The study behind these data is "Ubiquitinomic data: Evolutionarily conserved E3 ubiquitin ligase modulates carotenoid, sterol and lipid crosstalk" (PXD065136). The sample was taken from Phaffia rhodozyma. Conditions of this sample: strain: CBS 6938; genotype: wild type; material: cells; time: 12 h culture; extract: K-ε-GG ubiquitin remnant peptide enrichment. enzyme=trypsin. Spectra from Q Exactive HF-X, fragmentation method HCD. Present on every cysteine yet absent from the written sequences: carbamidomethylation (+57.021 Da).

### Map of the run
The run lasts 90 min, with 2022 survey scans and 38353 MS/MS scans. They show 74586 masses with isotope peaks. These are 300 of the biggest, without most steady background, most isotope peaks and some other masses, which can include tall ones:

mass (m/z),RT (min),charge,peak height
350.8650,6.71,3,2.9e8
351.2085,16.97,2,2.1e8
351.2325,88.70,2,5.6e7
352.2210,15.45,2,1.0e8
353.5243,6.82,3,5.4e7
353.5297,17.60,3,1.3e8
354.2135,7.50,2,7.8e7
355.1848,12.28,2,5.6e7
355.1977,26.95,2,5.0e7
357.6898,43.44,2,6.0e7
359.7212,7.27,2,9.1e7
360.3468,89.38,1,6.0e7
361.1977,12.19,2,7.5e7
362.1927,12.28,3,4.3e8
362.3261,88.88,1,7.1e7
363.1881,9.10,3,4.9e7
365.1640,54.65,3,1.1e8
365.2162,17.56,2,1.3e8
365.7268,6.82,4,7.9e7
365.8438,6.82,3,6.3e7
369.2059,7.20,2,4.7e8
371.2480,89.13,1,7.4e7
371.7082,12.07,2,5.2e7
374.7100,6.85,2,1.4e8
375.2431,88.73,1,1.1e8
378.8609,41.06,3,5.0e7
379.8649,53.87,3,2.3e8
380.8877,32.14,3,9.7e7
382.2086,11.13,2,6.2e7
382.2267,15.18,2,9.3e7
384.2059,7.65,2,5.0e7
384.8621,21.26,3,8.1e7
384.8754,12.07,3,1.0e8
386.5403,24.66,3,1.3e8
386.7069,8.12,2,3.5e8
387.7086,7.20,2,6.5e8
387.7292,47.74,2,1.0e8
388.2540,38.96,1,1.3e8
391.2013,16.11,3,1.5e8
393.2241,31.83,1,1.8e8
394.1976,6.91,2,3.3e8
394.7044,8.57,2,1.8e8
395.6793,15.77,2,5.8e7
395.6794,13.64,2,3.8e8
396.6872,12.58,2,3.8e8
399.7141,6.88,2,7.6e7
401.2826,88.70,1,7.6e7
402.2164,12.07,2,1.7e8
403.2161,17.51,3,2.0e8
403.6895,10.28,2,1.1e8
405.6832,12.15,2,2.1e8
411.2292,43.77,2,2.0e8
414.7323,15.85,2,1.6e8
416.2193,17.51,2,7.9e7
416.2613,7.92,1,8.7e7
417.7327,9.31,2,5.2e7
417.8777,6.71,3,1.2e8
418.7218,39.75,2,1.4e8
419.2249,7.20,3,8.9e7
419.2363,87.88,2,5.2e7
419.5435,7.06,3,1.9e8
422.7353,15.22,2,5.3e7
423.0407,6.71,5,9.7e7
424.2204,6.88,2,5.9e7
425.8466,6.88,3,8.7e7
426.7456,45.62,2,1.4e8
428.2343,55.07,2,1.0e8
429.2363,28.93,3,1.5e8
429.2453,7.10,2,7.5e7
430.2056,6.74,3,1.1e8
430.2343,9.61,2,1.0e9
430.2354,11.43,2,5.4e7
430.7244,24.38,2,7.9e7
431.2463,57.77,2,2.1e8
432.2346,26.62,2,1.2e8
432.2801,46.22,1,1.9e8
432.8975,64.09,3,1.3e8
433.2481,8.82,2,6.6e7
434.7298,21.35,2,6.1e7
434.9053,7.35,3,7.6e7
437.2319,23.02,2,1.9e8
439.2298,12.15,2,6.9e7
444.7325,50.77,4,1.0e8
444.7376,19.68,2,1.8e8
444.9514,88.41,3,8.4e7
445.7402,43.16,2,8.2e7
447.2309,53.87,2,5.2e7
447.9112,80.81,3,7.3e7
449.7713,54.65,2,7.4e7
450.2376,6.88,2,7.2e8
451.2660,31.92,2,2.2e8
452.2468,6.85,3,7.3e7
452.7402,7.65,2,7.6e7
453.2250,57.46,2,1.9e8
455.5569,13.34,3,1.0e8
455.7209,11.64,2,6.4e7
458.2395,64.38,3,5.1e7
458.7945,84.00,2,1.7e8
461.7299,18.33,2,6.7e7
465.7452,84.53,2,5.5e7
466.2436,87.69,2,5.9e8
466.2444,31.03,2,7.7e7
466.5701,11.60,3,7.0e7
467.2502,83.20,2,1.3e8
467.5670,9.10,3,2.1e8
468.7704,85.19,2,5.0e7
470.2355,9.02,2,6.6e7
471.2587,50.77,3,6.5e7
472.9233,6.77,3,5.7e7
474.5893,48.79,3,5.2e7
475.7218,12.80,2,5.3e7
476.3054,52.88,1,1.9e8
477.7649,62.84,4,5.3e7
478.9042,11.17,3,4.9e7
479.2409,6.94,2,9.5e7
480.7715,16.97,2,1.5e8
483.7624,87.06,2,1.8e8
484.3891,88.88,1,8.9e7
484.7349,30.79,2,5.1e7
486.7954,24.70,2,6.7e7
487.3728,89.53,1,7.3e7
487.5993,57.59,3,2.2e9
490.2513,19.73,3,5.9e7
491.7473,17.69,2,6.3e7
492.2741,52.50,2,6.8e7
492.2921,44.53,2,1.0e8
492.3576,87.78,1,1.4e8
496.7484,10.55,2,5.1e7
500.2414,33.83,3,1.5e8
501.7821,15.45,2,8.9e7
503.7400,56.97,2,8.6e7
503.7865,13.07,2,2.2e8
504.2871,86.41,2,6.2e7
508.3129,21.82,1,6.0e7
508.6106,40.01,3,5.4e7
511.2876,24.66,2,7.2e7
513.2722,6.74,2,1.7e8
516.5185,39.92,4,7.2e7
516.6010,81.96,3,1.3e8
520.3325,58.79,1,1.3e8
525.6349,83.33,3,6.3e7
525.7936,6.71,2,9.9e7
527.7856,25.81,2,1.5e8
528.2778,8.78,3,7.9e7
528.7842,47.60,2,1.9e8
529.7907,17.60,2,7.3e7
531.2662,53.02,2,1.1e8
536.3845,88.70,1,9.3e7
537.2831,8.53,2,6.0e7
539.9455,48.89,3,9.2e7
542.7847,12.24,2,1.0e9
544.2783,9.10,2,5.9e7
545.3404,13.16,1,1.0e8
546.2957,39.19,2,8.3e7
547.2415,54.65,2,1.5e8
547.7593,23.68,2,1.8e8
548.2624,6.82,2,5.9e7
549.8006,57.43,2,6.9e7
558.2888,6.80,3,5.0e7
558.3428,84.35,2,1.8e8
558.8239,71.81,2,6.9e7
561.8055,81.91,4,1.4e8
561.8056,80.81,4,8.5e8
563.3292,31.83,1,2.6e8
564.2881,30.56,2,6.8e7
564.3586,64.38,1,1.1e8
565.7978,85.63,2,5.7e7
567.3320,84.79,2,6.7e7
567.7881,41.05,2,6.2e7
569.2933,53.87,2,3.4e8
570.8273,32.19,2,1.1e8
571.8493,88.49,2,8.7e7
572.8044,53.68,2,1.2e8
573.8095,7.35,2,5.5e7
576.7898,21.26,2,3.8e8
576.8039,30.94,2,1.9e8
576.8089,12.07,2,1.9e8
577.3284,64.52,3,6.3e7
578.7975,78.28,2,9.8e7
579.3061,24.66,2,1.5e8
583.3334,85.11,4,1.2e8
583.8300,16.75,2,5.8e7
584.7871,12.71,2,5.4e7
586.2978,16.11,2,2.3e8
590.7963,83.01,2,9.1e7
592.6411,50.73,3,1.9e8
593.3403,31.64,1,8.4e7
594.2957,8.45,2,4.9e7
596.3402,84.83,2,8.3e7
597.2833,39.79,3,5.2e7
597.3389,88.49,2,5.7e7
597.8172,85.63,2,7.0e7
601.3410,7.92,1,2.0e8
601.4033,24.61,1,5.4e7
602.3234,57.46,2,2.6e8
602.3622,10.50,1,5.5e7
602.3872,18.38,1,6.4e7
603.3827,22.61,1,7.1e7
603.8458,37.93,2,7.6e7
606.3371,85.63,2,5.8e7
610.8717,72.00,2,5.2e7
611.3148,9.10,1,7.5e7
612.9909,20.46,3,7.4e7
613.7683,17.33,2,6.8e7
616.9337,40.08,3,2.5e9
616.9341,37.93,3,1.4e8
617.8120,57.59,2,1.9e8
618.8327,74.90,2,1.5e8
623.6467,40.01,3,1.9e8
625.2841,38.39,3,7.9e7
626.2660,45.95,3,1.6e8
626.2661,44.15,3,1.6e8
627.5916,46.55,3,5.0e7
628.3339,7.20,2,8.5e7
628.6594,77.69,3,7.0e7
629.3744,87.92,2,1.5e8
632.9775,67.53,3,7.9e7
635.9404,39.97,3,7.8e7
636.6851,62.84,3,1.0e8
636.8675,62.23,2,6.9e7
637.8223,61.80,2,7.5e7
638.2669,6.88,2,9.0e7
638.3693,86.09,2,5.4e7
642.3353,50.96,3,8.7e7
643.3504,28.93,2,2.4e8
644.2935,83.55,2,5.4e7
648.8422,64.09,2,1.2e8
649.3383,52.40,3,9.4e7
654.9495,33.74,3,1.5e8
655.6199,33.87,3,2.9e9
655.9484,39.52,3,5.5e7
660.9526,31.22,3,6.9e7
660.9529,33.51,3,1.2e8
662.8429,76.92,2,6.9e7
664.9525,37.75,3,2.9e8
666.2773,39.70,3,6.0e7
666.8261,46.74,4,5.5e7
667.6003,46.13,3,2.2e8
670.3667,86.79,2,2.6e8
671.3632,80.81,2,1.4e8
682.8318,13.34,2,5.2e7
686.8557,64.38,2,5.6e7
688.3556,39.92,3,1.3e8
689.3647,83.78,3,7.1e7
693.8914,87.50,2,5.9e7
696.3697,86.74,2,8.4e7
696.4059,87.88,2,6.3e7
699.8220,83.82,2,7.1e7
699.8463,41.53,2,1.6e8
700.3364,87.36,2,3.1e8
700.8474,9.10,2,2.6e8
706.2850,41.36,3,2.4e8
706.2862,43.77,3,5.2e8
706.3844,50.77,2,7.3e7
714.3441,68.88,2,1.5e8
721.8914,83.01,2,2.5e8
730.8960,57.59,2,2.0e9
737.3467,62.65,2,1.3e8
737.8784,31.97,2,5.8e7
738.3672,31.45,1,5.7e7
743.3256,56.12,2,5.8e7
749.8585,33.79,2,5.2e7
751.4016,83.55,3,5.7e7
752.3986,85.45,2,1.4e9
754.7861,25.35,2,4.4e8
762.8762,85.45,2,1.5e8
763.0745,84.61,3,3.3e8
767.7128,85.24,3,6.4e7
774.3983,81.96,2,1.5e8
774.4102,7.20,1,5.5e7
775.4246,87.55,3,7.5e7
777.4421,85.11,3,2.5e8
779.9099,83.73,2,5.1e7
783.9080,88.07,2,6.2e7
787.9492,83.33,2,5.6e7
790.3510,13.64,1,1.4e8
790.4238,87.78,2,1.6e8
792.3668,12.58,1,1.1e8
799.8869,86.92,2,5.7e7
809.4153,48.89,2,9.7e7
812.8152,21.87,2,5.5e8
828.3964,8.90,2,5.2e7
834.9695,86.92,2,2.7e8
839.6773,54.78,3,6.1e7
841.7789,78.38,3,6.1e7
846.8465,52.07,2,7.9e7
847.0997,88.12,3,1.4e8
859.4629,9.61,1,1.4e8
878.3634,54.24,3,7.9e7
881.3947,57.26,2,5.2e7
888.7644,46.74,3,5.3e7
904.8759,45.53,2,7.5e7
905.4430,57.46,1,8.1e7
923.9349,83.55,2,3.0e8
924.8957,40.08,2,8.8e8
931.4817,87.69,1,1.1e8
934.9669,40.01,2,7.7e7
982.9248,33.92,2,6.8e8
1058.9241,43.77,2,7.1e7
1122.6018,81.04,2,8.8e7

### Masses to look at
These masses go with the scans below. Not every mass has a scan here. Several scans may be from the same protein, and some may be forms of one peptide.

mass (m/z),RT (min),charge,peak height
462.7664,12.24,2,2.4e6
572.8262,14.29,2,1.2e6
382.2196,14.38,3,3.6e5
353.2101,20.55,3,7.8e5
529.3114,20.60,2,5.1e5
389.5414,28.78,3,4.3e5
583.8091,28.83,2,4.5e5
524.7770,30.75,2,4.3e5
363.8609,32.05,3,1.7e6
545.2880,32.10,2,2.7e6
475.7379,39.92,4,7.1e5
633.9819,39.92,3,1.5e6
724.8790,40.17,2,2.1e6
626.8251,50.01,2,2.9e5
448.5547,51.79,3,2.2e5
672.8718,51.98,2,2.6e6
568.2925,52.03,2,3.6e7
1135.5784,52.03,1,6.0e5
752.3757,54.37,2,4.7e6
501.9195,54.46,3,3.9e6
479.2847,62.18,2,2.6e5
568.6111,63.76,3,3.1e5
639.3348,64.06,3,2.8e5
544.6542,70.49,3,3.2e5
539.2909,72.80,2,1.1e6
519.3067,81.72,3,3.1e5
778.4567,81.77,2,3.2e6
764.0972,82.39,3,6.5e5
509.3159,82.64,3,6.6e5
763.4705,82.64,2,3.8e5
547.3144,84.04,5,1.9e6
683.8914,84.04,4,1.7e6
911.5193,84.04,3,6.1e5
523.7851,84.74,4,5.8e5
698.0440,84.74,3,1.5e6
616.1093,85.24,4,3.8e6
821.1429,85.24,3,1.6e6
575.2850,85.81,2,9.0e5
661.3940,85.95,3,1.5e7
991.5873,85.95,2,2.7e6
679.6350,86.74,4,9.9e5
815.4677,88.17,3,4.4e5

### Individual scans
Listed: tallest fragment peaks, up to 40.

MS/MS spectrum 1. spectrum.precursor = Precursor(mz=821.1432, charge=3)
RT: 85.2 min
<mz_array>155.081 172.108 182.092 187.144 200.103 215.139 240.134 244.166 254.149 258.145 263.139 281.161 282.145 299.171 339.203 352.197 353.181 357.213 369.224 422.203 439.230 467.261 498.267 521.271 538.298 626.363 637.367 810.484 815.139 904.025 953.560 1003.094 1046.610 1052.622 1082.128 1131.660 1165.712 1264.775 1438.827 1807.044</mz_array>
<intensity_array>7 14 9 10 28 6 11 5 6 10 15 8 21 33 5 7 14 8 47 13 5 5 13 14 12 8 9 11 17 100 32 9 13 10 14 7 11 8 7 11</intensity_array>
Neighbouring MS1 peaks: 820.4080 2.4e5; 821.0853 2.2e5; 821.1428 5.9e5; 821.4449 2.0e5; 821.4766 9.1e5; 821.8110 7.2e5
Interpretation: QAVASVVPSASSLVIK(+114.04)ALKEPPR
Probability correct: 99%
Fragment ions:
m/z 369.224: y(3)+
m/z 498.267: y(4)+
m/z 626.363: y(5)+
m/z 810.484: y(7)+
m/z 1052.622: y(8)+
m/z 1165.712: y(9)+
m/z 1264.775: y(10)+
m/z 1807.044: y(16)+
m/z 904.025: y(16)++
m/z 953.560: y(17)++
m/z 1003.094: y(18)++
m/z 1046.610: y(19)++
m/z 1082.128: y(20)++
m/z 1131.660: y(21)++
m/z 200.103: b(2)+
m/z 299.171: b(3)+
m/z 182.092: b(2)-H2O+
m/z 281.161: b(3)-H2O+
m/z 282.145: b(3)-NH3+
m/z 352.197: b(4)-H2O+
m/z 353.181: b(4)-NH3+
m/z 439.230: b(5)-H2O+
m/z 538.298: b(6)-H2O+
m/z 637.367: b(7)-H2O+
m/z 172.108: a(2)+
m/z 815.139: prec-H2O+++
m/z 240.134: internal-KE-H2O
m/z 258.145: internal-KE
m/z 357.213: internal-VASV

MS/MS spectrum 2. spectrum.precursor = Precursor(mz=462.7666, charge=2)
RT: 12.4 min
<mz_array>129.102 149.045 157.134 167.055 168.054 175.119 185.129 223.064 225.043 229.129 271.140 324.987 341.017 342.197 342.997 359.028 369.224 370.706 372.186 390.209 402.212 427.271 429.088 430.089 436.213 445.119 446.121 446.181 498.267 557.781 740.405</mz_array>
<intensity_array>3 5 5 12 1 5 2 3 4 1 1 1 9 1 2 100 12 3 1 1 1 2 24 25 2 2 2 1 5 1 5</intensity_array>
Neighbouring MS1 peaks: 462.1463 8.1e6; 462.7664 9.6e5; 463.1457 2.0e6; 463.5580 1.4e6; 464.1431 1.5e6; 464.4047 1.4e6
Interpretation: ALK(+114.04)EPPR
Probability correct: 99%
Fragment ions:
m/z 175.119: y(1)+
m/z 369.224: y(3)+
m/z 498.267: y(4)+
m/z 740.405: y(5)+
m/z 370.706: y(5)++
m/z 185.129: b(2)+
m/z 157.134: a(2)+

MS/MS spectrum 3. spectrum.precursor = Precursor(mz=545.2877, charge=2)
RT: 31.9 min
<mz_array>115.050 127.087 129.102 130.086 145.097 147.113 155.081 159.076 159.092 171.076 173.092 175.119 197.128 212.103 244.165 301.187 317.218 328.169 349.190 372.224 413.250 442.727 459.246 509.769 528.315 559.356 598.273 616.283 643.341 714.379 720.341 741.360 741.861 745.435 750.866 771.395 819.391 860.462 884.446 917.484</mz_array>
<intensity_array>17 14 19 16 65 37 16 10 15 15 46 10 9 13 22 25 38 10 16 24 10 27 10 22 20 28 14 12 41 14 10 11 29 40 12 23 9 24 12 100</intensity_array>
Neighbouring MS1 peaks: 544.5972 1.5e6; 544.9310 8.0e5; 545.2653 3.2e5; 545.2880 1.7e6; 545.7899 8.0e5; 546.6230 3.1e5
Interpretation: ATGDWK(+114.04)GLK
Probability correct: 99%
Fragment ions:
m/z 147.113: y(1)+
m/z 317.218: y(3)+
m/z 559.356: y(4)+
m/z 745.435: y(5)+
m/z 860.462: y(6)+
m/z 917.484: y(7)+
m/z 459.246: y(7)++
m/z 509.769: y(8)++
m/z 173.092: b(2)+
m/z 129.102: y(1)-H2O+
m/z 130.086: y(1)-NH3+
m/z 155.081: b(2)-H2O+
m/z 212.103: b(3)-H2O+
m/z 145.097: a(2)+
m/z 159.076: internal-TG
m/z 413.250: internal-K(+114.04)GL
m/z 159.092: immonium W

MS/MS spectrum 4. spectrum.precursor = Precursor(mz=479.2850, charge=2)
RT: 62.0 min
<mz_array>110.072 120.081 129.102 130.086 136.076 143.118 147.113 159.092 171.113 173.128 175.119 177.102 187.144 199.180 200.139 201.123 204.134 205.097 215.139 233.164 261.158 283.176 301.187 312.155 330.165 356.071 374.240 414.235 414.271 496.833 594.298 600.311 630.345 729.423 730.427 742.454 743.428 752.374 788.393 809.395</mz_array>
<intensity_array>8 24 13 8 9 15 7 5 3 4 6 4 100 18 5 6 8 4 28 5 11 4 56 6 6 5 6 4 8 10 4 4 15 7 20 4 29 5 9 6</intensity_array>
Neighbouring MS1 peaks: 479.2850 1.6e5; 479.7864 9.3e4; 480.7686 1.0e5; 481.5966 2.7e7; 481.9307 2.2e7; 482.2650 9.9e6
Interpretation: TILSELPGK
Probability correct: 99%
Fragment ions:
m/z 147.113: y(1)+
m/z 204.134: y(2)+
m/z 301.187: y(3)+
m/z 414.271: y(4)+
m/z 630.345: y(6)+
m/z 743.428: y(7)+
m/z 215.139: b(2)+
m/z 129.102: y(1)-H2O+
m/z 130.086: y(1)-NH3+
m/z 283.176: y(3)-H2O+
m/z 187.144: a(2)+
m/z 173.128: internal-LS-CO
m/z 201.123: internal-LS
m/z 312.155: internal-LSE-H2O
m/z 330.165: internal-LSE

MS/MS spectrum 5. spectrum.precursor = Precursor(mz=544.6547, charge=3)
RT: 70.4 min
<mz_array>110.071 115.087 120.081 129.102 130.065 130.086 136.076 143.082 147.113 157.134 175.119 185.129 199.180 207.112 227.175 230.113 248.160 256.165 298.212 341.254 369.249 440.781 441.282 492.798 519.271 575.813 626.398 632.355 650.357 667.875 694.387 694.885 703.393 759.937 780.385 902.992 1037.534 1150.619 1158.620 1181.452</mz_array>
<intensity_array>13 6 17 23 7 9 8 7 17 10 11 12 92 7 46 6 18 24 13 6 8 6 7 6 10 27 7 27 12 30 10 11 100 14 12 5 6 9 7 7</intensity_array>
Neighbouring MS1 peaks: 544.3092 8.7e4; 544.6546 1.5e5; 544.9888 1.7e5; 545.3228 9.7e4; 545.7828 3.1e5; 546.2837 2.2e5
Interpretation: ILAAILTRPYGSQTK
Probability correct: 99%
Fragment ions:
m/z 147.113: y(1)+
m/z 248.160: y(2)+
m/z 780.385: y(7)+
m/z 1037.534: y(9)+
m/z 519.271: y(9)++
m/z 1150.619: y(10)+
m/z 575.813: y(10)++
m/z 632.355: y(11)++
m/z 667.875: y(12)++
m/z 703.393: y(13)++
m/z 759.937: y(14)++
m/z 227.175: b(2)+
m/z 298.212: b(3)+
m/z 369.249: b(4)+
m/z 129.102: y(1)-H2O+
m/z 130.086: y(1)-NH3+
m/z 694.387: y(13)-H2O++
m/z 694.885: y(13)-NH3++
m/z 199.180: a(2)+
m/z 341.254: a(4)+
m/z 115.087: internal-AA-CO
m/z 143.082: internal-AA
m/z 157.134: internal-LA-CO
m/z 185.129: internal-LA
m/z 230.113: internal-QT
m/z 256.165: internal-LAA
m/z 136.076: immonium Y

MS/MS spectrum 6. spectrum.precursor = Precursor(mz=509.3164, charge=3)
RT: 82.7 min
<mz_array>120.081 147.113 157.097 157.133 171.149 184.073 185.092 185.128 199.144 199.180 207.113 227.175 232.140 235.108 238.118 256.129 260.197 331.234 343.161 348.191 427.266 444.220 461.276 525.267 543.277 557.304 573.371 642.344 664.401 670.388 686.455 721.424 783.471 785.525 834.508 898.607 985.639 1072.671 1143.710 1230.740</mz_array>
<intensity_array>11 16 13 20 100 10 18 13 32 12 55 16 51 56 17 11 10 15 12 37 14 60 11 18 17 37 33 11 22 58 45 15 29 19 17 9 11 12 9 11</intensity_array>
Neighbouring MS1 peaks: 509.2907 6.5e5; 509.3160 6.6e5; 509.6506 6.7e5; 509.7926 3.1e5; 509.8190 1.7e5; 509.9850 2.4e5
Interpretation: VVPSASSLVIK(+114.04)ALK
Probability correct: 99%
Fragment ions:
m/z 147.113: y(1)+
m/z 260.197: y(2)+
m/z 331.234: y(3)+
m/z 573.371: y(4)+
m/z 686.455: y(5)+
m/z 785.525: y(6)+
m/z 898.607: y(7)+
m/z 985.639: y(8)+
m/z 1072.671: y(9)+
m/z 1143.710: y(10)+
m/z 1230.740: y(11)+
m/z 664.401: y(12)++
m/z 199.144: b(2)+
m/z 171.149: a(2)+
m/z 238.118: internal-PSA-H2O
m/z 256.129: internal-PSA
m/z 343.161: internal-PSAS
m/z 427.266: internal-IK(+114.04)A
m/z 543.277: internal-PSASSL

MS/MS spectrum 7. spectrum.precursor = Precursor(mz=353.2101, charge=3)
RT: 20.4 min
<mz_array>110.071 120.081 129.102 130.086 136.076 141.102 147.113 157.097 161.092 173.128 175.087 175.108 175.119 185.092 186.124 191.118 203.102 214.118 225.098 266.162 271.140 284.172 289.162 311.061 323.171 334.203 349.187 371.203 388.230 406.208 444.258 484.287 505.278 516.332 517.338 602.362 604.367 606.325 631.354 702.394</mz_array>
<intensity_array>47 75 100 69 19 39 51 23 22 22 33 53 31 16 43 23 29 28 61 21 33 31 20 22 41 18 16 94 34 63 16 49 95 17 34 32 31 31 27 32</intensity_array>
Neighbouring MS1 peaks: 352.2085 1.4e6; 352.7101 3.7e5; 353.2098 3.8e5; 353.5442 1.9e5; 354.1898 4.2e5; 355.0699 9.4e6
Interpretation: LK(+114.04)AFISHK
Probability correct: 99%
Fragment ions:
m/z 147.113: y(1)+
m/z 284.172: y(2)+
m/z 371.203: y(3)+
m/z 484.287: y(4)+
m/z 631.354: y(5)+
m/z 702.394: y(6)+
m/z 129.102: y(1)-H2O+
m/z 130.086: y(1)-NH3+
m/z 266.162: y(2)-H2O+
m/z 110.071: immonium H
m/z 120.081: immonium F

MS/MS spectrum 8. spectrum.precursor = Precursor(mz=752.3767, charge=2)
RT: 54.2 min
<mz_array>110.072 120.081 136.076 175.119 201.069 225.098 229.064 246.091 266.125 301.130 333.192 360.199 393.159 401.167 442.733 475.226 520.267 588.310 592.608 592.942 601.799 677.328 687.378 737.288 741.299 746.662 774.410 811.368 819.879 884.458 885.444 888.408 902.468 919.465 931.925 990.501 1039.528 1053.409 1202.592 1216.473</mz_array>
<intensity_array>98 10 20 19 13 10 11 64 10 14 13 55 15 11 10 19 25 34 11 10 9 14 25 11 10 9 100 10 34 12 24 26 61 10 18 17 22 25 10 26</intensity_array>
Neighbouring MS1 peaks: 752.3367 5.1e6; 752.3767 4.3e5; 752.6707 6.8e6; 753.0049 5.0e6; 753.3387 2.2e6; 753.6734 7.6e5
Interpretation: VGEDIAK(+114.04)ATGDWK
Probability correct: 90%
Fragment ions:
m/z 333.192: y(2)+
m/z 677.328: y(6)+
m/z 919.465: y(7)+
m/z 990.501: y(8)+
m/z 401.167: b(4)+
Probable second peptide in the scan: MNFSHGSYEYHQSVIDNAR/3 at m/z 752.34, with y(1)+ 175.119, b(2)+ 246.091, y(3)+ 360.199, b(3)+ 393.159, y(4)+ 475.226, y(5)+ 588.310, y(6)+ 687.378, y(7)+ 774.410, y(8)+ 902.468, y(9)+ 1039.528, b(9)+ 1053.409, y(10)+ 1202.592, b(10)+ 1216.473

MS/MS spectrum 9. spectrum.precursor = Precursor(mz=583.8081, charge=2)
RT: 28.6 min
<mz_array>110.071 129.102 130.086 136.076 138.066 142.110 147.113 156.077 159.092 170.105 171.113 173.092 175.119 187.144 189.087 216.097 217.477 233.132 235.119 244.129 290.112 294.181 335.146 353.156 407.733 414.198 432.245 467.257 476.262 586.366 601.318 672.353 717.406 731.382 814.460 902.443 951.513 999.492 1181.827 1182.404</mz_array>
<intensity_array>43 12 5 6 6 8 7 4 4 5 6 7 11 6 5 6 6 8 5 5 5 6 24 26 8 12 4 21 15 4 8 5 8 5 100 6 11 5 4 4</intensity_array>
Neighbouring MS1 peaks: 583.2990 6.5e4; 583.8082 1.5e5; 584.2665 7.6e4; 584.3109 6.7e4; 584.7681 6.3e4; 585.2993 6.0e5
Interpretation: SQHPMVVNVR
Probability correct: 99%
Fragment ions:
m/z 175.119: y(1)+
m/z 586.366: y(5)+
m/z 717.406: y(6)+
m/z 814.460: y(7)+
m/z 407.733: y(7)++
m/z 951.513: y(8)+
m/z 476.262: y(8)++
m/z 216.097: b(2)+
m/z 353.156: b(3)+
m/z 335.146: b(3)-H2O+
m/z 235.119: internal-HP
m/z 110.071: immonium H
Probable second peptide in the scan: KHTPDAVPTEAPVEEK/3 at m/z 583.30, with y(1)+ 147.113, y(5)+ 601.318, y(6)+ 672.353, y(8)+ 902.443, y(9)+ 999.492

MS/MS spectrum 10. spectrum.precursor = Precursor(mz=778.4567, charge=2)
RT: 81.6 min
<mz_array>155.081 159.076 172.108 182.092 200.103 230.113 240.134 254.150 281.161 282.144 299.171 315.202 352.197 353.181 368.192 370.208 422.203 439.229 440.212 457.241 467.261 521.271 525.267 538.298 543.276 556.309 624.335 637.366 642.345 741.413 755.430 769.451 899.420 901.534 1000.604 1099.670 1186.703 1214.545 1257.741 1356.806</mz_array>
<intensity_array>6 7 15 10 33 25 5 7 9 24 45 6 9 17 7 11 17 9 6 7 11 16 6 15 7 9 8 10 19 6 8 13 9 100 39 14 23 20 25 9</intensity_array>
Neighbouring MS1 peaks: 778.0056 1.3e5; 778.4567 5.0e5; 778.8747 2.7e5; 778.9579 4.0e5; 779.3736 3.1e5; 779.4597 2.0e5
Relative to scan 1, the neutral mass is about 905.51 Da lighter. The peaks in common include scan 1's b(2)+ and b(3)+. Shifted by that mass: that scan's y(16)+ to 901.534 (y(9)+ here).
Interpretation: QAVASVVPSASSLVIK
Probability correct: 90%
Fragment ions:
m/z 901.534: y(9)+
m/z 1000.604: y(10)+
m/z 1099.670: y(11)+
m/z 1186.703: y(12)+
m/z 1257.741: y(13)+
m/z 1356.806: y(14)+
m/z 200.103: b(2)+
m/z 299.171: b(3)+
m/z 370.208: b(4)+
m/z 457.241: b(5)+
m/z 556.309: b(6)+
m/z 182.092: b(2)-H2O+
m/z 281.161: b(3)-H2O+
m/z 282.144: b(3)-NH3+
m/z 352.197: b(4)-H2O+
m/z 353.181: b(4)-NH3+
m/z 439.229: b(5)-H2O+
m/z 440.212: b(5)-NH3+
m/z 538.298: b(6)-H2O+
m/z 637.366: b(7)-H2O+
m/z 172.108: a(2)+
m/z 769.451: prec-H2O++
m/z 159.076: internal-AS
m/z 543.276: internal-PSASSL

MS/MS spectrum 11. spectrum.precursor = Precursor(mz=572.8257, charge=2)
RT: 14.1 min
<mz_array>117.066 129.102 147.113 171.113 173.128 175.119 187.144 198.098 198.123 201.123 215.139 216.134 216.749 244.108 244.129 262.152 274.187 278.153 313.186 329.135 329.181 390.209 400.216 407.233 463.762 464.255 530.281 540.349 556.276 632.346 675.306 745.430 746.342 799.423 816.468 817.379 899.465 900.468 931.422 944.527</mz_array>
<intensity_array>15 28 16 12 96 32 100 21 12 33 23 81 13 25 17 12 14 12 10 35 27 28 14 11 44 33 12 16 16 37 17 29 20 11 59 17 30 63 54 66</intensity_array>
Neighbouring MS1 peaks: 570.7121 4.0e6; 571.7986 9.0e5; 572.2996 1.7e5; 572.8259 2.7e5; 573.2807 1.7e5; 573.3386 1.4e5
Interpretation: TVQALK(+114.04)QSR
Probability correct: 99%
Fragment ions:
m/z 175.119: y(1)+
m/z 262.152: y(2)+
m/z 390.209: y(3)+
m/z 632.346: y(4)+
m/z 745.430: y(5)+
m/z 816.468: y(6)+
m/z 944.527: y(7)+
m/z 201.123: b(2)+
m/z 329.181: b(3)+
m/z 400.216: b(4)+
m/z 463.762: y(7)-H2O++
m/z 464.255: y(7)-NH3++
m/z 173.128: a(2)+
m/z 313.186: internal-QAL
Probable second peptide in the scan: TINAAEQGGER/2 at m/z 573.28, with b(2)+ 215.139, y(6)+ 675.306, y(7)+ 746.342, y(8)+ 817.379, y(9)+ 931.422

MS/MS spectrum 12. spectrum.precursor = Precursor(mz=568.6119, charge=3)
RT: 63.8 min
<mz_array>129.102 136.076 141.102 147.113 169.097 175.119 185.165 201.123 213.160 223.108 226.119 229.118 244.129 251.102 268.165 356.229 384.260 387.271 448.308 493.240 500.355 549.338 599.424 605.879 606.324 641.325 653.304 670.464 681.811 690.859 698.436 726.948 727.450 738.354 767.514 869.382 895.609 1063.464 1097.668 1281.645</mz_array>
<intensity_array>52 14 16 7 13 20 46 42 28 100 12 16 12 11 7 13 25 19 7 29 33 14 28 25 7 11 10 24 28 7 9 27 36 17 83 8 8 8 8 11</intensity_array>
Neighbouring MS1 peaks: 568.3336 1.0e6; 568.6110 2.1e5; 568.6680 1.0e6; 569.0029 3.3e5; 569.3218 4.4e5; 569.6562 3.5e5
Interpretation: DLIGK(+114.04)GHEEFASMR
Probability correct: 90%
Fragment ions:
m/z 175.119: y(1)+
m/z 869.382: y(7)+
m/z 1063.464: y(9)+
m/z 653.304: y(10)++
m/z 681.811: y(11)++
m/z 738.354: y(12)++
m/z 229.118: b(2)+
m/z 201.123: a(2)+

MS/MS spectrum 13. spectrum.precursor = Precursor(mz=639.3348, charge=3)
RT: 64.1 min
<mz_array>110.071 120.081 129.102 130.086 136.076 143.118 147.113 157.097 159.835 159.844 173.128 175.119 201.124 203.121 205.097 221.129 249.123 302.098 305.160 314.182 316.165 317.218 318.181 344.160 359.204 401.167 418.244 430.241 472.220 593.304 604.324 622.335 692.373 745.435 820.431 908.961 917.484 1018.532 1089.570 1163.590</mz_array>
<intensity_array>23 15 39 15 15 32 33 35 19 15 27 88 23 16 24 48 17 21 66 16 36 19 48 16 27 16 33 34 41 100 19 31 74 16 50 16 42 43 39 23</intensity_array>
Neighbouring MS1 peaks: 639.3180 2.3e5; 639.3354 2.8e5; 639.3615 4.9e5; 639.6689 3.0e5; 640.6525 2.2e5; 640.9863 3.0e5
Against scan 8, this peptide measures about 412.24 Da heavier. Recurring here: that scan's b(4)+. Moved by the same mass: scan 8's y(2)+ to 745.435 (y(5)+ here), y(6)+ to 1089.570 (y(9)+ here).
Interpretation: VGEDIAK(+114.04)ATGDWK(+114.04)GLK
Probability correct: 85%
Fragment ions:
m/z 147.113: y(1)+
m/z 317.218: y(3)+
m/z 745.435: y(5)+
m/z 917.484: y(7)+
m/z 1018.532: y(8)+
m/z 1089.570: y(9)+
m/z 908.961: y(15)++
m/z 157.097: b(2)+
m/z 401.167: b(4)+
m/z 130.086: y(1)-NH3+
m/z 129.102: a(2)+
m/z 302.098: internal-GED

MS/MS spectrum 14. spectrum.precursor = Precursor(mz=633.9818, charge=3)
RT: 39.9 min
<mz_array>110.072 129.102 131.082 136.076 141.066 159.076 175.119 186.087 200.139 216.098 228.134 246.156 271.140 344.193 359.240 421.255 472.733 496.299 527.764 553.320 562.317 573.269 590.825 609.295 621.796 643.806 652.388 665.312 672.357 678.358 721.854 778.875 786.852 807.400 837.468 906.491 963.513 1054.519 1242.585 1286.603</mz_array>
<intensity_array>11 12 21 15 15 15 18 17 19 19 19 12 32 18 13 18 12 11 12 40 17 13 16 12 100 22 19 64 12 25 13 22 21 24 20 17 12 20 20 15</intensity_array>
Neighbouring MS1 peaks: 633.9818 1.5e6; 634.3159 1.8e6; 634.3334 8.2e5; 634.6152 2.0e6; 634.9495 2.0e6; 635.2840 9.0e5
Interpretation: TK(+114.04)NISPGSGHEAADVFR
Probability correct: 99%
Fragment ions:
m/z 175.119: y(1)+
m/z 421.255: y(3)+
m/z 678.358: y(6)+
m/z 807.400: y(7)+
m/z 472.733: y(8)++
m/z 573.269: y(11)++
m/z 1242.585: y(12)+
m/z 621.796: y(12)++
m/z 665.312: y(13)++
m/z 721.854: y(14)++
m/z 778.875: y(15)++
m/z 344.193: b(2)+
m/z 200.139: internal-NI-CO
m/z 228.134: internal-NI
m/z 110.072: immonium H

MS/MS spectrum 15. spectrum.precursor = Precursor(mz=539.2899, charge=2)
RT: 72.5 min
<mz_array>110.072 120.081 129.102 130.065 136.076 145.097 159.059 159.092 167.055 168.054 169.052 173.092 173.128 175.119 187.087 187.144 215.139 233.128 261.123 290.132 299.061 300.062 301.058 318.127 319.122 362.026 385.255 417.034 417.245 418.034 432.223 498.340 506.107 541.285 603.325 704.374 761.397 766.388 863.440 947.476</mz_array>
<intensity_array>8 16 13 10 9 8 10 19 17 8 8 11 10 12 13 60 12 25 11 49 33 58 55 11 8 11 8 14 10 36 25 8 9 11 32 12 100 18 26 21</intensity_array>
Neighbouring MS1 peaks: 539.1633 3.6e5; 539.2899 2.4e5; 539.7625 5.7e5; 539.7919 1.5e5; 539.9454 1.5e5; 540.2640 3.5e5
Interpretation: TLPYWGNVK
Probability correct: 99%
Fragment ions:
m/z 417.245: y(4)+
m/z 603.325: y(5)+
m/z 766.388: y(6)+
m/z 863.440: y(7)+
m/z 432.223: y(7)++
m/z 215.139: b(2)+
m/z 129.102: y(1)-H2O+
m/z 187.144: a(2)+
m/z 136.076: immonium Y
m/z 159.092: immonium W

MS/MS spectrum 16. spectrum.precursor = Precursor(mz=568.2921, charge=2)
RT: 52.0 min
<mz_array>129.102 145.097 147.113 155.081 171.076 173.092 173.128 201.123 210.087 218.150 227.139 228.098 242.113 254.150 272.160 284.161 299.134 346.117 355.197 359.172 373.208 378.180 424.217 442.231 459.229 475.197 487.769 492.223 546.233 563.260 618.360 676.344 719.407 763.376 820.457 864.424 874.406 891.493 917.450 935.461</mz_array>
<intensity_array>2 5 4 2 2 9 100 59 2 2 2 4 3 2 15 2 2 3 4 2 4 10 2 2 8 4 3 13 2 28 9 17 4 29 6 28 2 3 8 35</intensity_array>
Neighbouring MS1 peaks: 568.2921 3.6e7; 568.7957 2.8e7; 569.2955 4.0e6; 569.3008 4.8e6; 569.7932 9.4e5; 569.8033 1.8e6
Interpretation: SLATSLANCAK
Probability correct: 99%
Fragment ions:
m/z 147.113: y(1)+
m/z 218.150: y(2)+
m/z 378.180: y(3)+
m/z 492.223: y(4)+
m/z 563.260: y(5)+
m/z 676.344: y(6)+
m/z 763.376: y(7)+
m/z 864.424: y(8)+
m/z 935.461: y(9)+
m/z 201.123: b(2)+
m/z 272.160: b(3)+
m/z 373.208: b(4)+
m/z 129.102: y(1)-H2O+
m/z 475.197: y(4)-NH3+
m/z 546.233: y(5)-NH3+
m/z 917.450: y(9)-H2O+
m/z 459.229: y(9)-H2O++
m/z 254.150: b(3)-H2O+
m/z 355.197: b(4)-H2O+
m/z 442.231: b(5)-H2O+
m/z 173.128: a(2)+
m/z 145.097: internal-AT-CO
m/z 155.081: internal-AT-H2O
m/z 173.092: internal-AT
m/z 346.117: internal-ANC

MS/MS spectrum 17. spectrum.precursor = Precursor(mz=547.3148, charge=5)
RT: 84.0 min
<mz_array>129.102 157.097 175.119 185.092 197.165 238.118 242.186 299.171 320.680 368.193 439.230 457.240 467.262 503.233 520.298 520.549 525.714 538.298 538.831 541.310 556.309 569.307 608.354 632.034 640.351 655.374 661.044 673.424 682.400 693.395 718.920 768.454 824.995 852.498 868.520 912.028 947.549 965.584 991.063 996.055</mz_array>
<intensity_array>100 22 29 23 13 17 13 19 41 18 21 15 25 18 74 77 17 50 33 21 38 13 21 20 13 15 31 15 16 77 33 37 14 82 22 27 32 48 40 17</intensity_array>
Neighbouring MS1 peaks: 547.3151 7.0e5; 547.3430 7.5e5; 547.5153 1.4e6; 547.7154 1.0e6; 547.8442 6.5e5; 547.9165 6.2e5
Compared with scan 10, this peptide measures about 1176.64 Da heavier. Recurring here: scan 10's b(3)+, b(5)+ and b(6)+.
Interpretation: QAVASVVPSASSLVIK(+114.04)ALKEPPRDR
Probability correct: 85%
Other contenders: QAVASVVPSASSLVIKALK(+114.04)EPPRDR (prob. 15%)
Positional isomers that this scan does not fully resolve.
Fragment ions under the best match:
m/z 175.119: y(1)+
m/z 640.351: y(5)+
m/z 320.680: y(5)++
m/z 541.310: y(9)++
m/z 718.920: y(11)++
m/z 768.454: y(12)++
m/z 824.995: y(13)++
m/z 868.520: y(14)++
m/z 912.028: y(15)++
m/z 608.354: y(15)+++
m/z 947.549: y(16)++
m/z 632.034: y(16)+++
m/z 991.063: y(17)++
m/z 661.044: y(17)+++
m/z 693.395: y(18)+++
m/z 299.171: b(3)+
m/z 457.240: b(5)+
m/z 556.309: b(6)+
m/z 655.374: b(7)+
m/z 439.230: b(5)-H2O+
m/z 538.298: b(6)-H2O+
m/z 157.097: internal-PS-CO
m/z 185.092: internal-PS
m/z 242.186: internal-LK

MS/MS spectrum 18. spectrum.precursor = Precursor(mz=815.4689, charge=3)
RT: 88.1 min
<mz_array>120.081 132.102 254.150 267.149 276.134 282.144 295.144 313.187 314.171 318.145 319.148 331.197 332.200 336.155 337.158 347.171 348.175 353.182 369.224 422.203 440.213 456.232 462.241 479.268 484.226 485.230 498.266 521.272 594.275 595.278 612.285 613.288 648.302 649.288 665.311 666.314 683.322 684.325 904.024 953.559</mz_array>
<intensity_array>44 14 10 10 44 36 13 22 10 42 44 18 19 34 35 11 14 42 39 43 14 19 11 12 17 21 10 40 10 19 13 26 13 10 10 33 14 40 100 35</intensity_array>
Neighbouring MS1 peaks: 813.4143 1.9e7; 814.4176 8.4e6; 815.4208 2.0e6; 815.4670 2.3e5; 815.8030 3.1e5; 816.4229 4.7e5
Against scan 1, the neutral mass is about 17.02 Da lighter. The peaks in common include scan 1's y(3)+, y(4)+, y(16)++ and y(17)++. Shifted by that mass: scan 1's b(3)+ to 282.144.
Interpretation: (-17.03)-QAVASVVPSASSLVIKALK(+114.04)EPPR
Probability correct: 60%
Other contenders: (-17.03)-QAVASVVPSASSLVIK(+114.04)ALKEPPR (prob. 30%)
Positional isomers that this scan does not fully resolve.
Fragment ions under the best match:
m/z 369.224: y(3)+
m/z 498.266: y(4)+
m/z 904.024: y(16)++
m/z 953.559: y(17)++
m/z 282.144: b(3)+
m/z 353.182: b(4)+
m/z 440.213: b(5)+
m/z 336.155: b(4)-NH3+
m/z 422.203: b(5)-H2O+
m/z 521.272: b(6)-H2O+
m/z 254.150: a(3)+

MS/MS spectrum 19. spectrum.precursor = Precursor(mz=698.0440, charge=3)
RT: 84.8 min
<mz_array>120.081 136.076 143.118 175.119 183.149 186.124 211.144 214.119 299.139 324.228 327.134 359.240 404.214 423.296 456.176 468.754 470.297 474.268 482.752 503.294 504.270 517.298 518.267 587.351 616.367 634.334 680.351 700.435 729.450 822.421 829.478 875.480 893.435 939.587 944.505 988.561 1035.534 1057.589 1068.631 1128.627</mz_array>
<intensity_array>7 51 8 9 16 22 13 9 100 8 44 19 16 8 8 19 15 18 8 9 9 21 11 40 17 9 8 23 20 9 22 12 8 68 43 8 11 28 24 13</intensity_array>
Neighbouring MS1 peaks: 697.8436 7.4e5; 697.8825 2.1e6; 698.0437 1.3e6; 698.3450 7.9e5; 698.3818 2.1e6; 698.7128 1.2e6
Interpretation: NVK(+114.04)HSGNIALDEIIDIAR
Probability correct: 99%
Fragment ions:
m/z 175.119: y(1)+
m/z 359.240: y(3)+
m/z 474.268: y(4)+
m/z 587.351: y(5)+
m/z 700.435: y(6)+
m/z 829.478: y(7)+
m/z 944.505: y(8)+
m/z 1057.589: y(9)+
m/z 1128.627: y(10)+
m/z 214.119: b(2)+
m/z 680.351: b(5)+
m/z 482.752: b(8)++
m/z 1035.534: b(9)+
m/z 518.267: b(9)++
m/z 186.124: a(2)+
Probable second peptide in the scan: YYEPILVIGAEK/2 at m/z 697.88, with b(2)+ 327.134, y(4)+ 404.214, b(3)+ 456.176, y(5)+ 517.298, y(6)+ 616.367, y(7)+ 729.450, y(9)+ 939.587, y(10)+ 1068.631

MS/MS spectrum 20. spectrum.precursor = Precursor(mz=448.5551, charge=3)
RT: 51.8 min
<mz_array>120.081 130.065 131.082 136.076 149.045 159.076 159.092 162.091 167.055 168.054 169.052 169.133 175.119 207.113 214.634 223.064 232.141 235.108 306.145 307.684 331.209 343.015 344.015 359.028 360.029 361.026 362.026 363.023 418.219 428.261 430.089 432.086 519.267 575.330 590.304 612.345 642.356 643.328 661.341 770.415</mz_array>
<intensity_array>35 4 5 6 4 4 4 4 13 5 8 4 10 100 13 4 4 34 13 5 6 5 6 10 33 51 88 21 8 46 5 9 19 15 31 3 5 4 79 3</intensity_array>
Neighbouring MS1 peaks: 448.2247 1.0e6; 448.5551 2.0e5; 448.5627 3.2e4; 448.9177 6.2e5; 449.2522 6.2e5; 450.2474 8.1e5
Interpretation: no confident match
Some peaks fit a peptide that may have been co-isolated: SFAATGWR/2 at m/z 448.22, with y(1)+ 175.119, b(2)+ 235.108, b(3)+ 306.145, y(3)+ 418.219, y(4)+ 519.267, y(5)+ 590.304, y(6)+ 661.341

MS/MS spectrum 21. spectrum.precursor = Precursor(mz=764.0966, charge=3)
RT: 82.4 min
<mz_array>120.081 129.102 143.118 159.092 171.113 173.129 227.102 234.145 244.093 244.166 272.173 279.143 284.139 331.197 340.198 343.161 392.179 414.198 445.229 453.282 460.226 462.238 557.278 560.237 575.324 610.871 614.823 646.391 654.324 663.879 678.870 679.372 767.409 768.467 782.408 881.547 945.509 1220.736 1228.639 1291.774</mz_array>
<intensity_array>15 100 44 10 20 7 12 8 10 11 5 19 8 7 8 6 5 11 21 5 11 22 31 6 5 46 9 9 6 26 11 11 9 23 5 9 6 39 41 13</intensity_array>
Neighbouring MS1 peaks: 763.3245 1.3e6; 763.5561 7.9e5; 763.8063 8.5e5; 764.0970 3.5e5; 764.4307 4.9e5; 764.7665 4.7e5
Interpretation: AVGGEVGASSALAPK(+114.04)IGPLGLSPK
Probability correct: 90%
Fragment ions:
m/z 244.166: y(2)+
m/z 331.197: y(3)+
m/z 768.467: y(8)+
m/z 881.547: y(9)+
m/z 1220.736: y(11)+
m/z 610.871: y(11)++
m/z 1291.774: y(12)+
m/z 646.391: y(12)++
m/z 171.113: b(2)+
m/z 414.198: b(5)+
m/z 129.102: y(1)-H2O+
m/z 143.118: a(2)+
m/z 244.093: internal-GGE
m/z 343.161: internal-VGGE
m/z 453.282: internal-PK(+114.04)I

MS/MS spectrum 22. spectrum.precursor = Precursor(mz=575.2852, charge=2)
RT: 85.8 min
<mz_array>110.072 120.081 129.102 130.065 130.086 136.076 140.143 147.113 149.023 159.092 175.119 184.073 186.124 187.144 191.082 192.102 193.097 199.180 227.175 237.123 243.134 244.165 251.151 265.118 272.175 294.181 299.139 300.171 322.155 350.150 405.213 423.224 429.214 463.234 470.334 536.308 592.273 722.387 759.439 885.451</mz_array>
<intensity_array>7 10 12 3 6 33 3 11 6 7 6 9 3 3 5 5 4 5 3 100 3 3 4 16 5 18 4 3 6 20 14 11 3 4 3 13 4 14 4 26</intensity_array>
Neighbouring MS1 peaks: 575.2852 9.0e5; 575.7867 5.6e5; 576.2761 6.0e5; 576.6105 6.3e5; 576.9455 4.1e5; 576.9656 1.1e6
Interpretation: TYYWIEFK
Probability correct: 99%
Fragment ions:
m/z 147.113: y(1)+
m/z 294.181: y(2)+
m/z 423.224: y(3)+
m/z 536.308: y(4)+
m/z 722.387: y(5)+
m/z 885.451: y(6)+
m/z 265.118: b(2)+
m/z 129.102: y(1)-H2O+
m/z 130.086: y(1)-NH3+
m/z 405.213: y(3)-H2O+
m/z 237.123: a(2)+
m/z 243.134: internal-IE
m/z 272.175: internal-WI-CO
m/z 300.171: internal-WI
m/z 322.155: internal-YW-CO
m/z 350.150: internal-YW
m/z 429.214: internal-WIE
m/z 463.234: internal-YWI
m/z 592.273: internal-YWIE
m/z 120.081: immonium F
m/z 136.076: immonium Y
m/z 159.092: immonium W

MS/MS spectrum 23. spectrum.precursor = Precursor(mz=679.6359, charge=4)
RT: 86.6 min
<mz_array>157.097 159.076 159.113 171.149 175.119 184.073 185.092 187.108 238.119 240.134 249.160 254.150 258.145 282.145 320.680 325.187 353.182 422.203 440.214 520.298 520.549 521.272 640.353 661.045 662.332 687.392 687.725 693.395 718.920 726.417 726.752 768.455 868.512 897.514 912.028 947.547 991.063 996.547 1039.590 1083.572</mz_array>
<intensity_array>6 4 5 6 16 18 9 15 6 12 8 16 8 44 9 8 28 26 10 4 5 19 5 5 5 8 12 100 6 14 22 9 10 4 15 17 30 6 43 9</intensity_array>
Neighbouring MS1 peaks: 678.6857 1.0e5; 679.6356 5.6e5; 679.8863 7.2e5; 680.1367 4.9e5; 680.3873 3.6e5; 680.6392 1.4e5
Against scan 17, the neutral mass is about 17.02 Da lighter. Shared peaks include that scan's y(11)++, y(12)++, y(14)++, y(15)++, y(16)++, y(17)++, y(17)+++ and y(18)+++. Shifted by that mass: scan 17's b(3)+ to 282.145, b(5)+ to 440.214.
Interpretation: (-17.03)-QAVASVVPSASSLVIKALK(+114.04)EPPRDR
Probability correct: 50%
Other contenders: (-17.03)-QAVASVVPSASSLVIK(+114.04)ALKEPPRDR (prob. 45%)
Positional isomers that this scan does not fully resolve.
Fragment ions under the best match:
m/z 175.119: y(1)+
m/z 640.353: y(5)+
m/z 320.680: y(5)++
m/z 718.920: y(11)++
m/z 768.455: y(12)++
m/z 868.512: y(14)++
m/z 912.028: y(15)++
m/z 947.547: y(16)++
m/z 991.063: y(17)++
m/z 661.045: y(17)+++
m/z 1039.590: y(18)++
m/z 693.395: y(18)+++
m/z 726.417: y(19)+++
m/z 282.145: b(3)+
m/z 353.182: b(4)+
m/z 440.214: b(5)+
m/z 422.203: b(5)-H2O+
m/z 521.272: b(6)-H2O+
m/z 254.150: a(3)+
m/z 325.187: a(4)+
m/z 157.097: internal-PS-CO
m/z 159.076: internal-AS
m/z 159.113: internal-SV-CO
m/z 185.092: internal-PS
m/z 187.108: internal-SV
m/z 240.134: internal-VAS-H2O
m/z 258.145: internal-VAS
m/z 726.752: y(19)+++ iso1

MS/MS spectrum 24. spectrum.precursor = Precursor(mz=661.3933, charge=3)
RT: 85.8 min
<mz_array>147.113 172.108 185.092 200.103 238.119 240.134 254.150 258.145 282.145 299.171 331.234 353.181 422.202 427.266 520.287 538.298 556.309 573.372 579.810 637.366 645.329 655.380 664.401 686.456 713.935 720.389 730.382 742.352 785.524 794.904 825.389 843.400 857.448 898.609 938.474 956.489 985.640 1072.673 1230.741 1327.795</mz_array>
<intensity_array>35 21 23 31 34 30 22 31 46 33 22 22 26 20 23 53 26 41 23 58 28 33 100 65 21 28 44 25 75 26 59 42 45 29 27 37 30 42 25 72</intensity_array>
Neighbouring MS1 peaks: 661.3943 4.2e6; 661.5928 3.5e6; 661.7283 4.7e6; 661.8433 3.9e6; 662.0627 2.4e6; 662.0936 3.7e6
Compared with scan 6, this peptide measures about 456.23 Da heavier. The peaks in common include that scan's y(4)+, y(5)+, y(6)+, y(7)+, y(8)+, y(9)+, y(11)+ and y(12)++. Shifted by that mass: scan 6's b(2)+ to 655.380 (b(7)+ here).
Interpretation: QAVASVVPSASSLVIK(+114.04)ALK
Probability correct: 99%
Fragment ions:
m/z 147.113: y(1)+
m/z 331.234: y(3)+
m/z 573.372: y(4)+
m/z 686.456: y(5)+
m/z 785.524: y(6)+
m/z 898.609: y(7)+
m/z 985.640: y(8)+
m/z 1072.673: y(9)+
m/z 1230.741: y(11)+
m/z 1327.795: y(12)+
m/z 664.401: y(12)++
m/z 713.935: y(13)++
m/z 200.103: b(2)+
m/z 299.171: b(3)+
m/z 556.309: b(6)+
m/z 655.380: b(7)+
m/z 282.145: b(3)-NH3+
m/z 353.181: b(4)-NH3+
m/z 538.298: b(6)-H2O+
m/z 637.366: b(7)-H2O+
m/z 172.108: a(2)+
m/z 185.092: internal-PS
m/z 240.134: internal-VAS-H2O
m/z 258.145: internal-VAS
m/z 427.266: internal-IK(+114.04)A

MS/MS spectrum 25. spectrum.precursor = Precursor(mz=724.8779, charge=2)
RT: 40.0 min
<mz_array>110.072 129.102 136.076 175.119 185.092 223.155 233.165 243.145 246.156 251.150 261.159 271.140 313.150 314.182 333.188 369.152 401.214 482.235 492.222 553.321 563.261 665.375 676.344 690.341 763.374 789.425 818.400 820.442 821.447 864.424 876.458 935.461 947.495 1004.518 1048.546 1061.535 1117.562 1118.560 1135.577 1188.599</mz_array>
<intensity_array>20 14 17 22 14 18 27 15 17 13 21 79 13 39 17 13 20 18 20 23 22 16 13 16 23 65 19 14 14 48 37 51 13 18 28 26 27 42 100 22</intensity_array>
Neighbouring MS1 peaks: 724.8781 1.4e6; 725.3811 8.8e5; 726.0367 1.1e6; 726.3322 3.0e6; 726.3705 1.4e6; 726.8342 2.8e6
Relative to scan 16, the neutral mass is about 313.17 Da heavier. The peaks in common include scan 16's y(4)+, y(5)+, y(6)+, y(7)+, y(8)+ and y(9)+.
Interpretation: AK(+114.04)SLATSLANCAK
Probability correct: 99%
Fragment ions:
m/z 492.222: y(4)+
m/z 563.261: y(5)+
m/z 676.344: y(6)+
m/z 763.374: y(7)+
m/z 864.424: y(8)+
m/z 935.461: y(9)+
m/z 1048.546: y(10)+
m/z 1135.577: y(11)+
m/z 314.182: b(2)+
m/z 401.214: b(3)+
m/z 129.102: y(1)-H2O+
m/z 1117.562: y(11)-H2O+
m/z 1118.560: y(11)-NH3+

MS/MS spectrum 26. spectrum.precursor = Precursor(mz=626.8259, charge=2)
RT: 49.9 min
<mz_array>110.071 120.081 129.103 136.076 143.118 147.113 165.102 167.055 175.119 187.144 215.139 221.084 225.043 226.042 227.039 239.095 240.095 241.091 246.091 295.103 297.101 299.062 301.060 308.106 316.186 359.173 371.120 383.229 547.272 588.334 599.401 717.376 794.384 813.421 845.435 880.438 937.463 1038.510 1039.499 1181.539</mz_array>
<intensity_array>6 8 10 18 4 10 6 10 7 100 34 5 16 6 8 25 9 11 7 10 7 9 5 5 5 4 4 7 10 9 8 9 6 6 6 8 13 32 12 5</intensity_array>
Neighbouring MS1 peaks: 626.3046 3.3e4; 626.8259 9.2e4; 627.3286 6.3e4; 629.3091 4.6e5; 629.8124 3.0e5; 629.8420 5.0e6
Interpretation: TITGYEAQIEK
Probability correct: 99%
Fragment ions:
m/z 147.113: y(1)+
m/z 588.334: y(5)+
m/z 717.376: y(6)+
m/z 880.438: y(7)+
m/z 937.463: y(8)+
m/z 1038.510: y(9)+
m/z 215.139: b(2)+
m/z 316.186: b(3)+
m/z 129.103: y(1)-H2O+
m/z 187.144: a(2)+
m/z 136.076: immonium Y

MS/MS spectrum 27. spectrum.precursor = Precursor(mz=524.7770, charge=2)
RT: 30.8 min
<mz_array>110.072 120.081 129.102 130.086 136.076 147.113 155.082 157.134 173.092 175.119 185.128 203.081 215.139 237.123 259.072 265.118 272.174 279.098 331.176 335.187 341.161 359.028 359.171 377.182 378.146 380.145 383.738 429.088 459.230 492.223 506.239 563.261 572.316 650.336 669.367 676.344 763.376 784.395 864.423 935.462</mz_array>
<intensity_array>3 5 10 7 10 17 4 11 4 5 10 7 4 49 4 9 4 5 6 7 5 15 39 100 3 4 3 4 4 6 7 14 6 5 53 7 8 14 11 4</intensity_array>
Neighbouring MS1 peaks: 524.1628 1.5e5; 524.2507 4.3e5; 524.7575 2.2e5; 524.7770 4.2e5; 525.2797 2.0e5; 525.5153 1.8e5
Relative to scan 16, the neutral mass is about 87.03 Da lighter. Shared peaks include scan 16's y(1)+, y(4)+, y(5)+, y(6)+, y(7)+, y(8)+ and y(9)+. Moved by the same mass: that scan's b(3)+ to 185.128 (b(2)+ here).
Interpretation: LATSLANCAK
Probability correct: 99%
Fragment ions:
m/z 147.113: y(1)+
m/z 492.223: y(4)+
m/z 563.261: y(5)+
m/z 676.344: y(6)+
m/z 763.376: y(7)+
m/z 864.423: y(8)+
m/z 935.462: y(9)+
m/z 185.128: b(2)+
m/z 129.102: y(1)-H2O+
m/z 130.086: y(1)-NH3+
m/z 459.230: y(9)-H2O++
m/z 157.134: a(2)+

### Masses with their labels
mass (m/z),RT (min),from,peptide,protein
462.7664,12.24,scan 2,ALK(+114.04)EPPR,60s ribosomal protein l12 (A0A0F7SSN8)
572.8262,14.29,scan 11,TVQALK(+114.04)QSR,Ubiquitin carboxyl-terminal hydrolase 14 (A0A0F7SP68)
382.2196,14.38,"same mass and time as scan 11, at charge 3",TVQALK(+114.04)QSR,Ubiquitin carboxyl-terminal hydrolase 14 (A0A0F7SP68)
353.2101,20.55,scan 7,LK(+114.04)AFISHK,Ubiquitin carboxyl-terminal hydrolase 14 (A0A0F7SP68)
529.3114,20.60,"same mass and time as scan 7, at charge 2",LK(+114.04)AFISHK,Ubiquitin carboxyl-terminal hydrolase 14 (A0A0F7SP68)
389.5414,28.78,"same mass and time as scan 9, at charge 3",SQHPMVVNVR,Ubiquitin carboxyl-terminal hydrolase 14 (A0A0F7SP68)
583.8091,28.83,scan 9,SQHPMVVNVR,Ubiquitin carboxyl-terminal hydrolase 14 (A0A0F7SP68)
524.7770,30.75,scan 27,LATSLANCAK,60s ribosomal protein l12 (A0A0F7SSN8)
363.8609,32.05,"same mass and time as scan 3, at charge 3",ATGDWK(+114.04)GLK,60s ribosomal protein l12 (A0A0F7SSN8)
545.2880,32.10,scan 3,ATGDWK(+114.04)GLK,60s ribosomal protein l12 (A0A0F7SSN8)
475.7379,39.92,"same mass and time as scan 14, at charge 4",TK(+114.04)NISPGSGHEAADVFR,Ubiquitin carboxyl-terminal hydrolase 14 (A0A0F7SP68)
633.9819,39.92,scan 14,TK(+114.04)NISPGSGHEAADVFR,Ubiquitin carboxyl-terminal hydrolase 14 (A0A0F7SP68)
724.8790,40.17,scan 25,AK(+114.04)SLATSLANCAK,60s ribosomal protein l12 (A0A0F7SSN8)
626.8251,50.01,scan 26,TITGYEAQIEK,Uncharacterized protein (A0A0F7SEK5)
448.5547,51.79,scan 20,no label,-
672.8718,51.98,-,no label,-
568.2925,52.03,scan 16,SLATSLANCAK,60s ribosomal protein l12 (A0A0F7SSN8)
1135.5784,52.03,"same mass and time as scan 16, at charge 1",SLATSLANCAK,60s ribosomal protein l12 (A0A0F7SSN8)
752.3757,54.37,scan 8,VGEDIAK(+114.04)ATGDWK,60s ribosomal protein l12 (A0A0F7SSN8)
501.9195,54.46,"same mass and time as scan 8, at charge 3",VGEDIAK(+114.04)ATGDWK,60s ribosomal protein l12 (A0A0F7SSN8)
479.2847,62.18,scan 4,TILSELPGK,Uncharacterized protein (A0A0F7SEK5)
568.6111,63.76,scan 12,DLIGK(+114.04)GHEEFASMR,Ubiquitin carboxyl-terminal hydrolase 14 (A0A0F7SP68)
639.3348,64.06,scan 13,VGEDIAK(+114.04)ATGDWK(+114.04)GLK,60s ribosomal protein l12 (A0A0F7SSN8)
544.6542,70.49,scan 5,ILAAILTRPYGSQTK,Chromatin-remodeling ATPase INO80 (A0A0F7SHE9)
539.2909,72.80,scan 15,TLPYWGNVK,Chromatin-remodeling ATPase INO80 (A0A0F7SHE9)
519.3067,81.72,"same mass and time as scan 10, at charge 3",QAVASVVPSASSLVIK,60s ribosomal protein l12 (A0A0F7SSN8)
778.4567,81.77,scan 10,QAVASVVPSASSLVIK,60s ribosomal protein l12 (A0A0F7SSN8)
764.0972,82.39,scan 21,AVGGEVGASSALAPK(+114.04)IGPLGLSPK,60s ribosomal protein l12 (A0A0F7SSN8)
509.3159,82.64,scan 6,VVPSASSLVIK(+114.04)ALK,60s ribosomal protein l12 (A0A0F7SSN8)
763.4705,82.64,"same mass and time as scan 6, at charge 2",VVPSASSLVIK(+114.04)ALK,60s ribosomal protein l12 (A0A0F7SSN8)
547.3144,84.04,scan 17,QAVASVVPSASSLVIK(+114.04)ALKEPPRDR (site uncertain),60s ribosomal protein l12 (A0A0F7SSN8)
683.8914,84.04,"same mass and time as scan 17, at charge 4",QAVASVVPSASSLVIK(+114.04)ALKEPPRDR (site uncertain),60s ribosomal protein l12 (A0A0F7SSN8)
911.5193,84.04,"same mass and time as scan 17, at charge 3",QAVASVVPSASSLVIK(+114.04)ALKEPPRDR (site uncertain),60s ribosomal protein l12 (A0A0F7SSN8)
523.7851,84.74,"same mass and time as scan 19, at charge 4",NVK(+114.04)HSGNIALDEIIDIAR,60s ribosomal protein l12 (A0A0F7SSN8)
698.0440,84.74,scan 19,NVK(+114.04)HSGNIALDEIIDIAR,60s ribosomal protein l12 (A0A0F7SSN8)
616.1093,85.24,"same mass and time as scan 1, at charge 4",QAVASVVPSASSLVIK(+114.04)ALKEPPR,60s ribosomal protein l12 (A0A0F7SSN8)
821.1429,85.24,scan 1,QAVASVVPSASSLVIK(+114.04)ALKEPPR,60s ribosomal protein l12 (A0A0F7SSN8)
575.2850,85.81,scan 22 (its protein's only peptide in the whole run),TYYWIEFK,"Transcription initiation factor IIE, alpha subunit (A0A0F7SJM8) (rests on one peptide)"
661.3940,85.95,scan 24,QAVASVVPSASSLVIK(+114.04)ALK,60s ribosomal protein l12 (A0A0F7SSN8)
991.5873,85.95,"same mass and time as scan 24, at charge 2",QAVASVVPSASSLVIK(+114.04)ALK,60s ribosomal protein l12 (A0A0F7SSN8)
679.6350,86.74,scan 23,(-17.03)-QAVASVVPSASSLVIKALK(+114.04)EPPRDR (site uncertain),60s ribosomal protein l12 (A0A0F7SSN8)
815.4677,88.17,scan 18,(-17.03)-QAVASVVPSASSLVIKALK(+114.04)EPPR (site uncertain),60s ribosomal protein l12 (A0A0F7SSN8)

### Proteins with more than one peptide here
- Scans 1, 2, 3, 6, 8, 10, 13, 16, 17, 18, 19, 21, 23, 24, 25 and 27: 14 peptides of 60s ribosomal protein l12 (A0A0F7SSN8, Phaffia rhodozyma). These scans cover residues 17-40, 42-57, 68-92, 97-114 and 118-130 of its 165 residues.
- Scans 4 and 26: 2 peptides of Uncharacterized protein (A0A0F7SEK5, Phaffia rhodozyma). These scans cover residues 2-10 and 602-612 of its 772 residues.
- Scans 5 and 15: 2 peptides of Chromatin-remodeling ATPase INO80 (A0A0F7SHE9, Phaffia rhodozyma). These scans cover residues 369-383 and 1156-1164 of its 1946 residues.
- Scans 7, 9, 11, 12 and 14: 5 peptides of Ubiquitin carboxyl-terminal hydrolase 14 (A0A0F7SP68, Phaffia rhodozyma). These scans cover residues 67-76, 389-402, 424-440, 512-520 and 727-734 of its 1468 residues.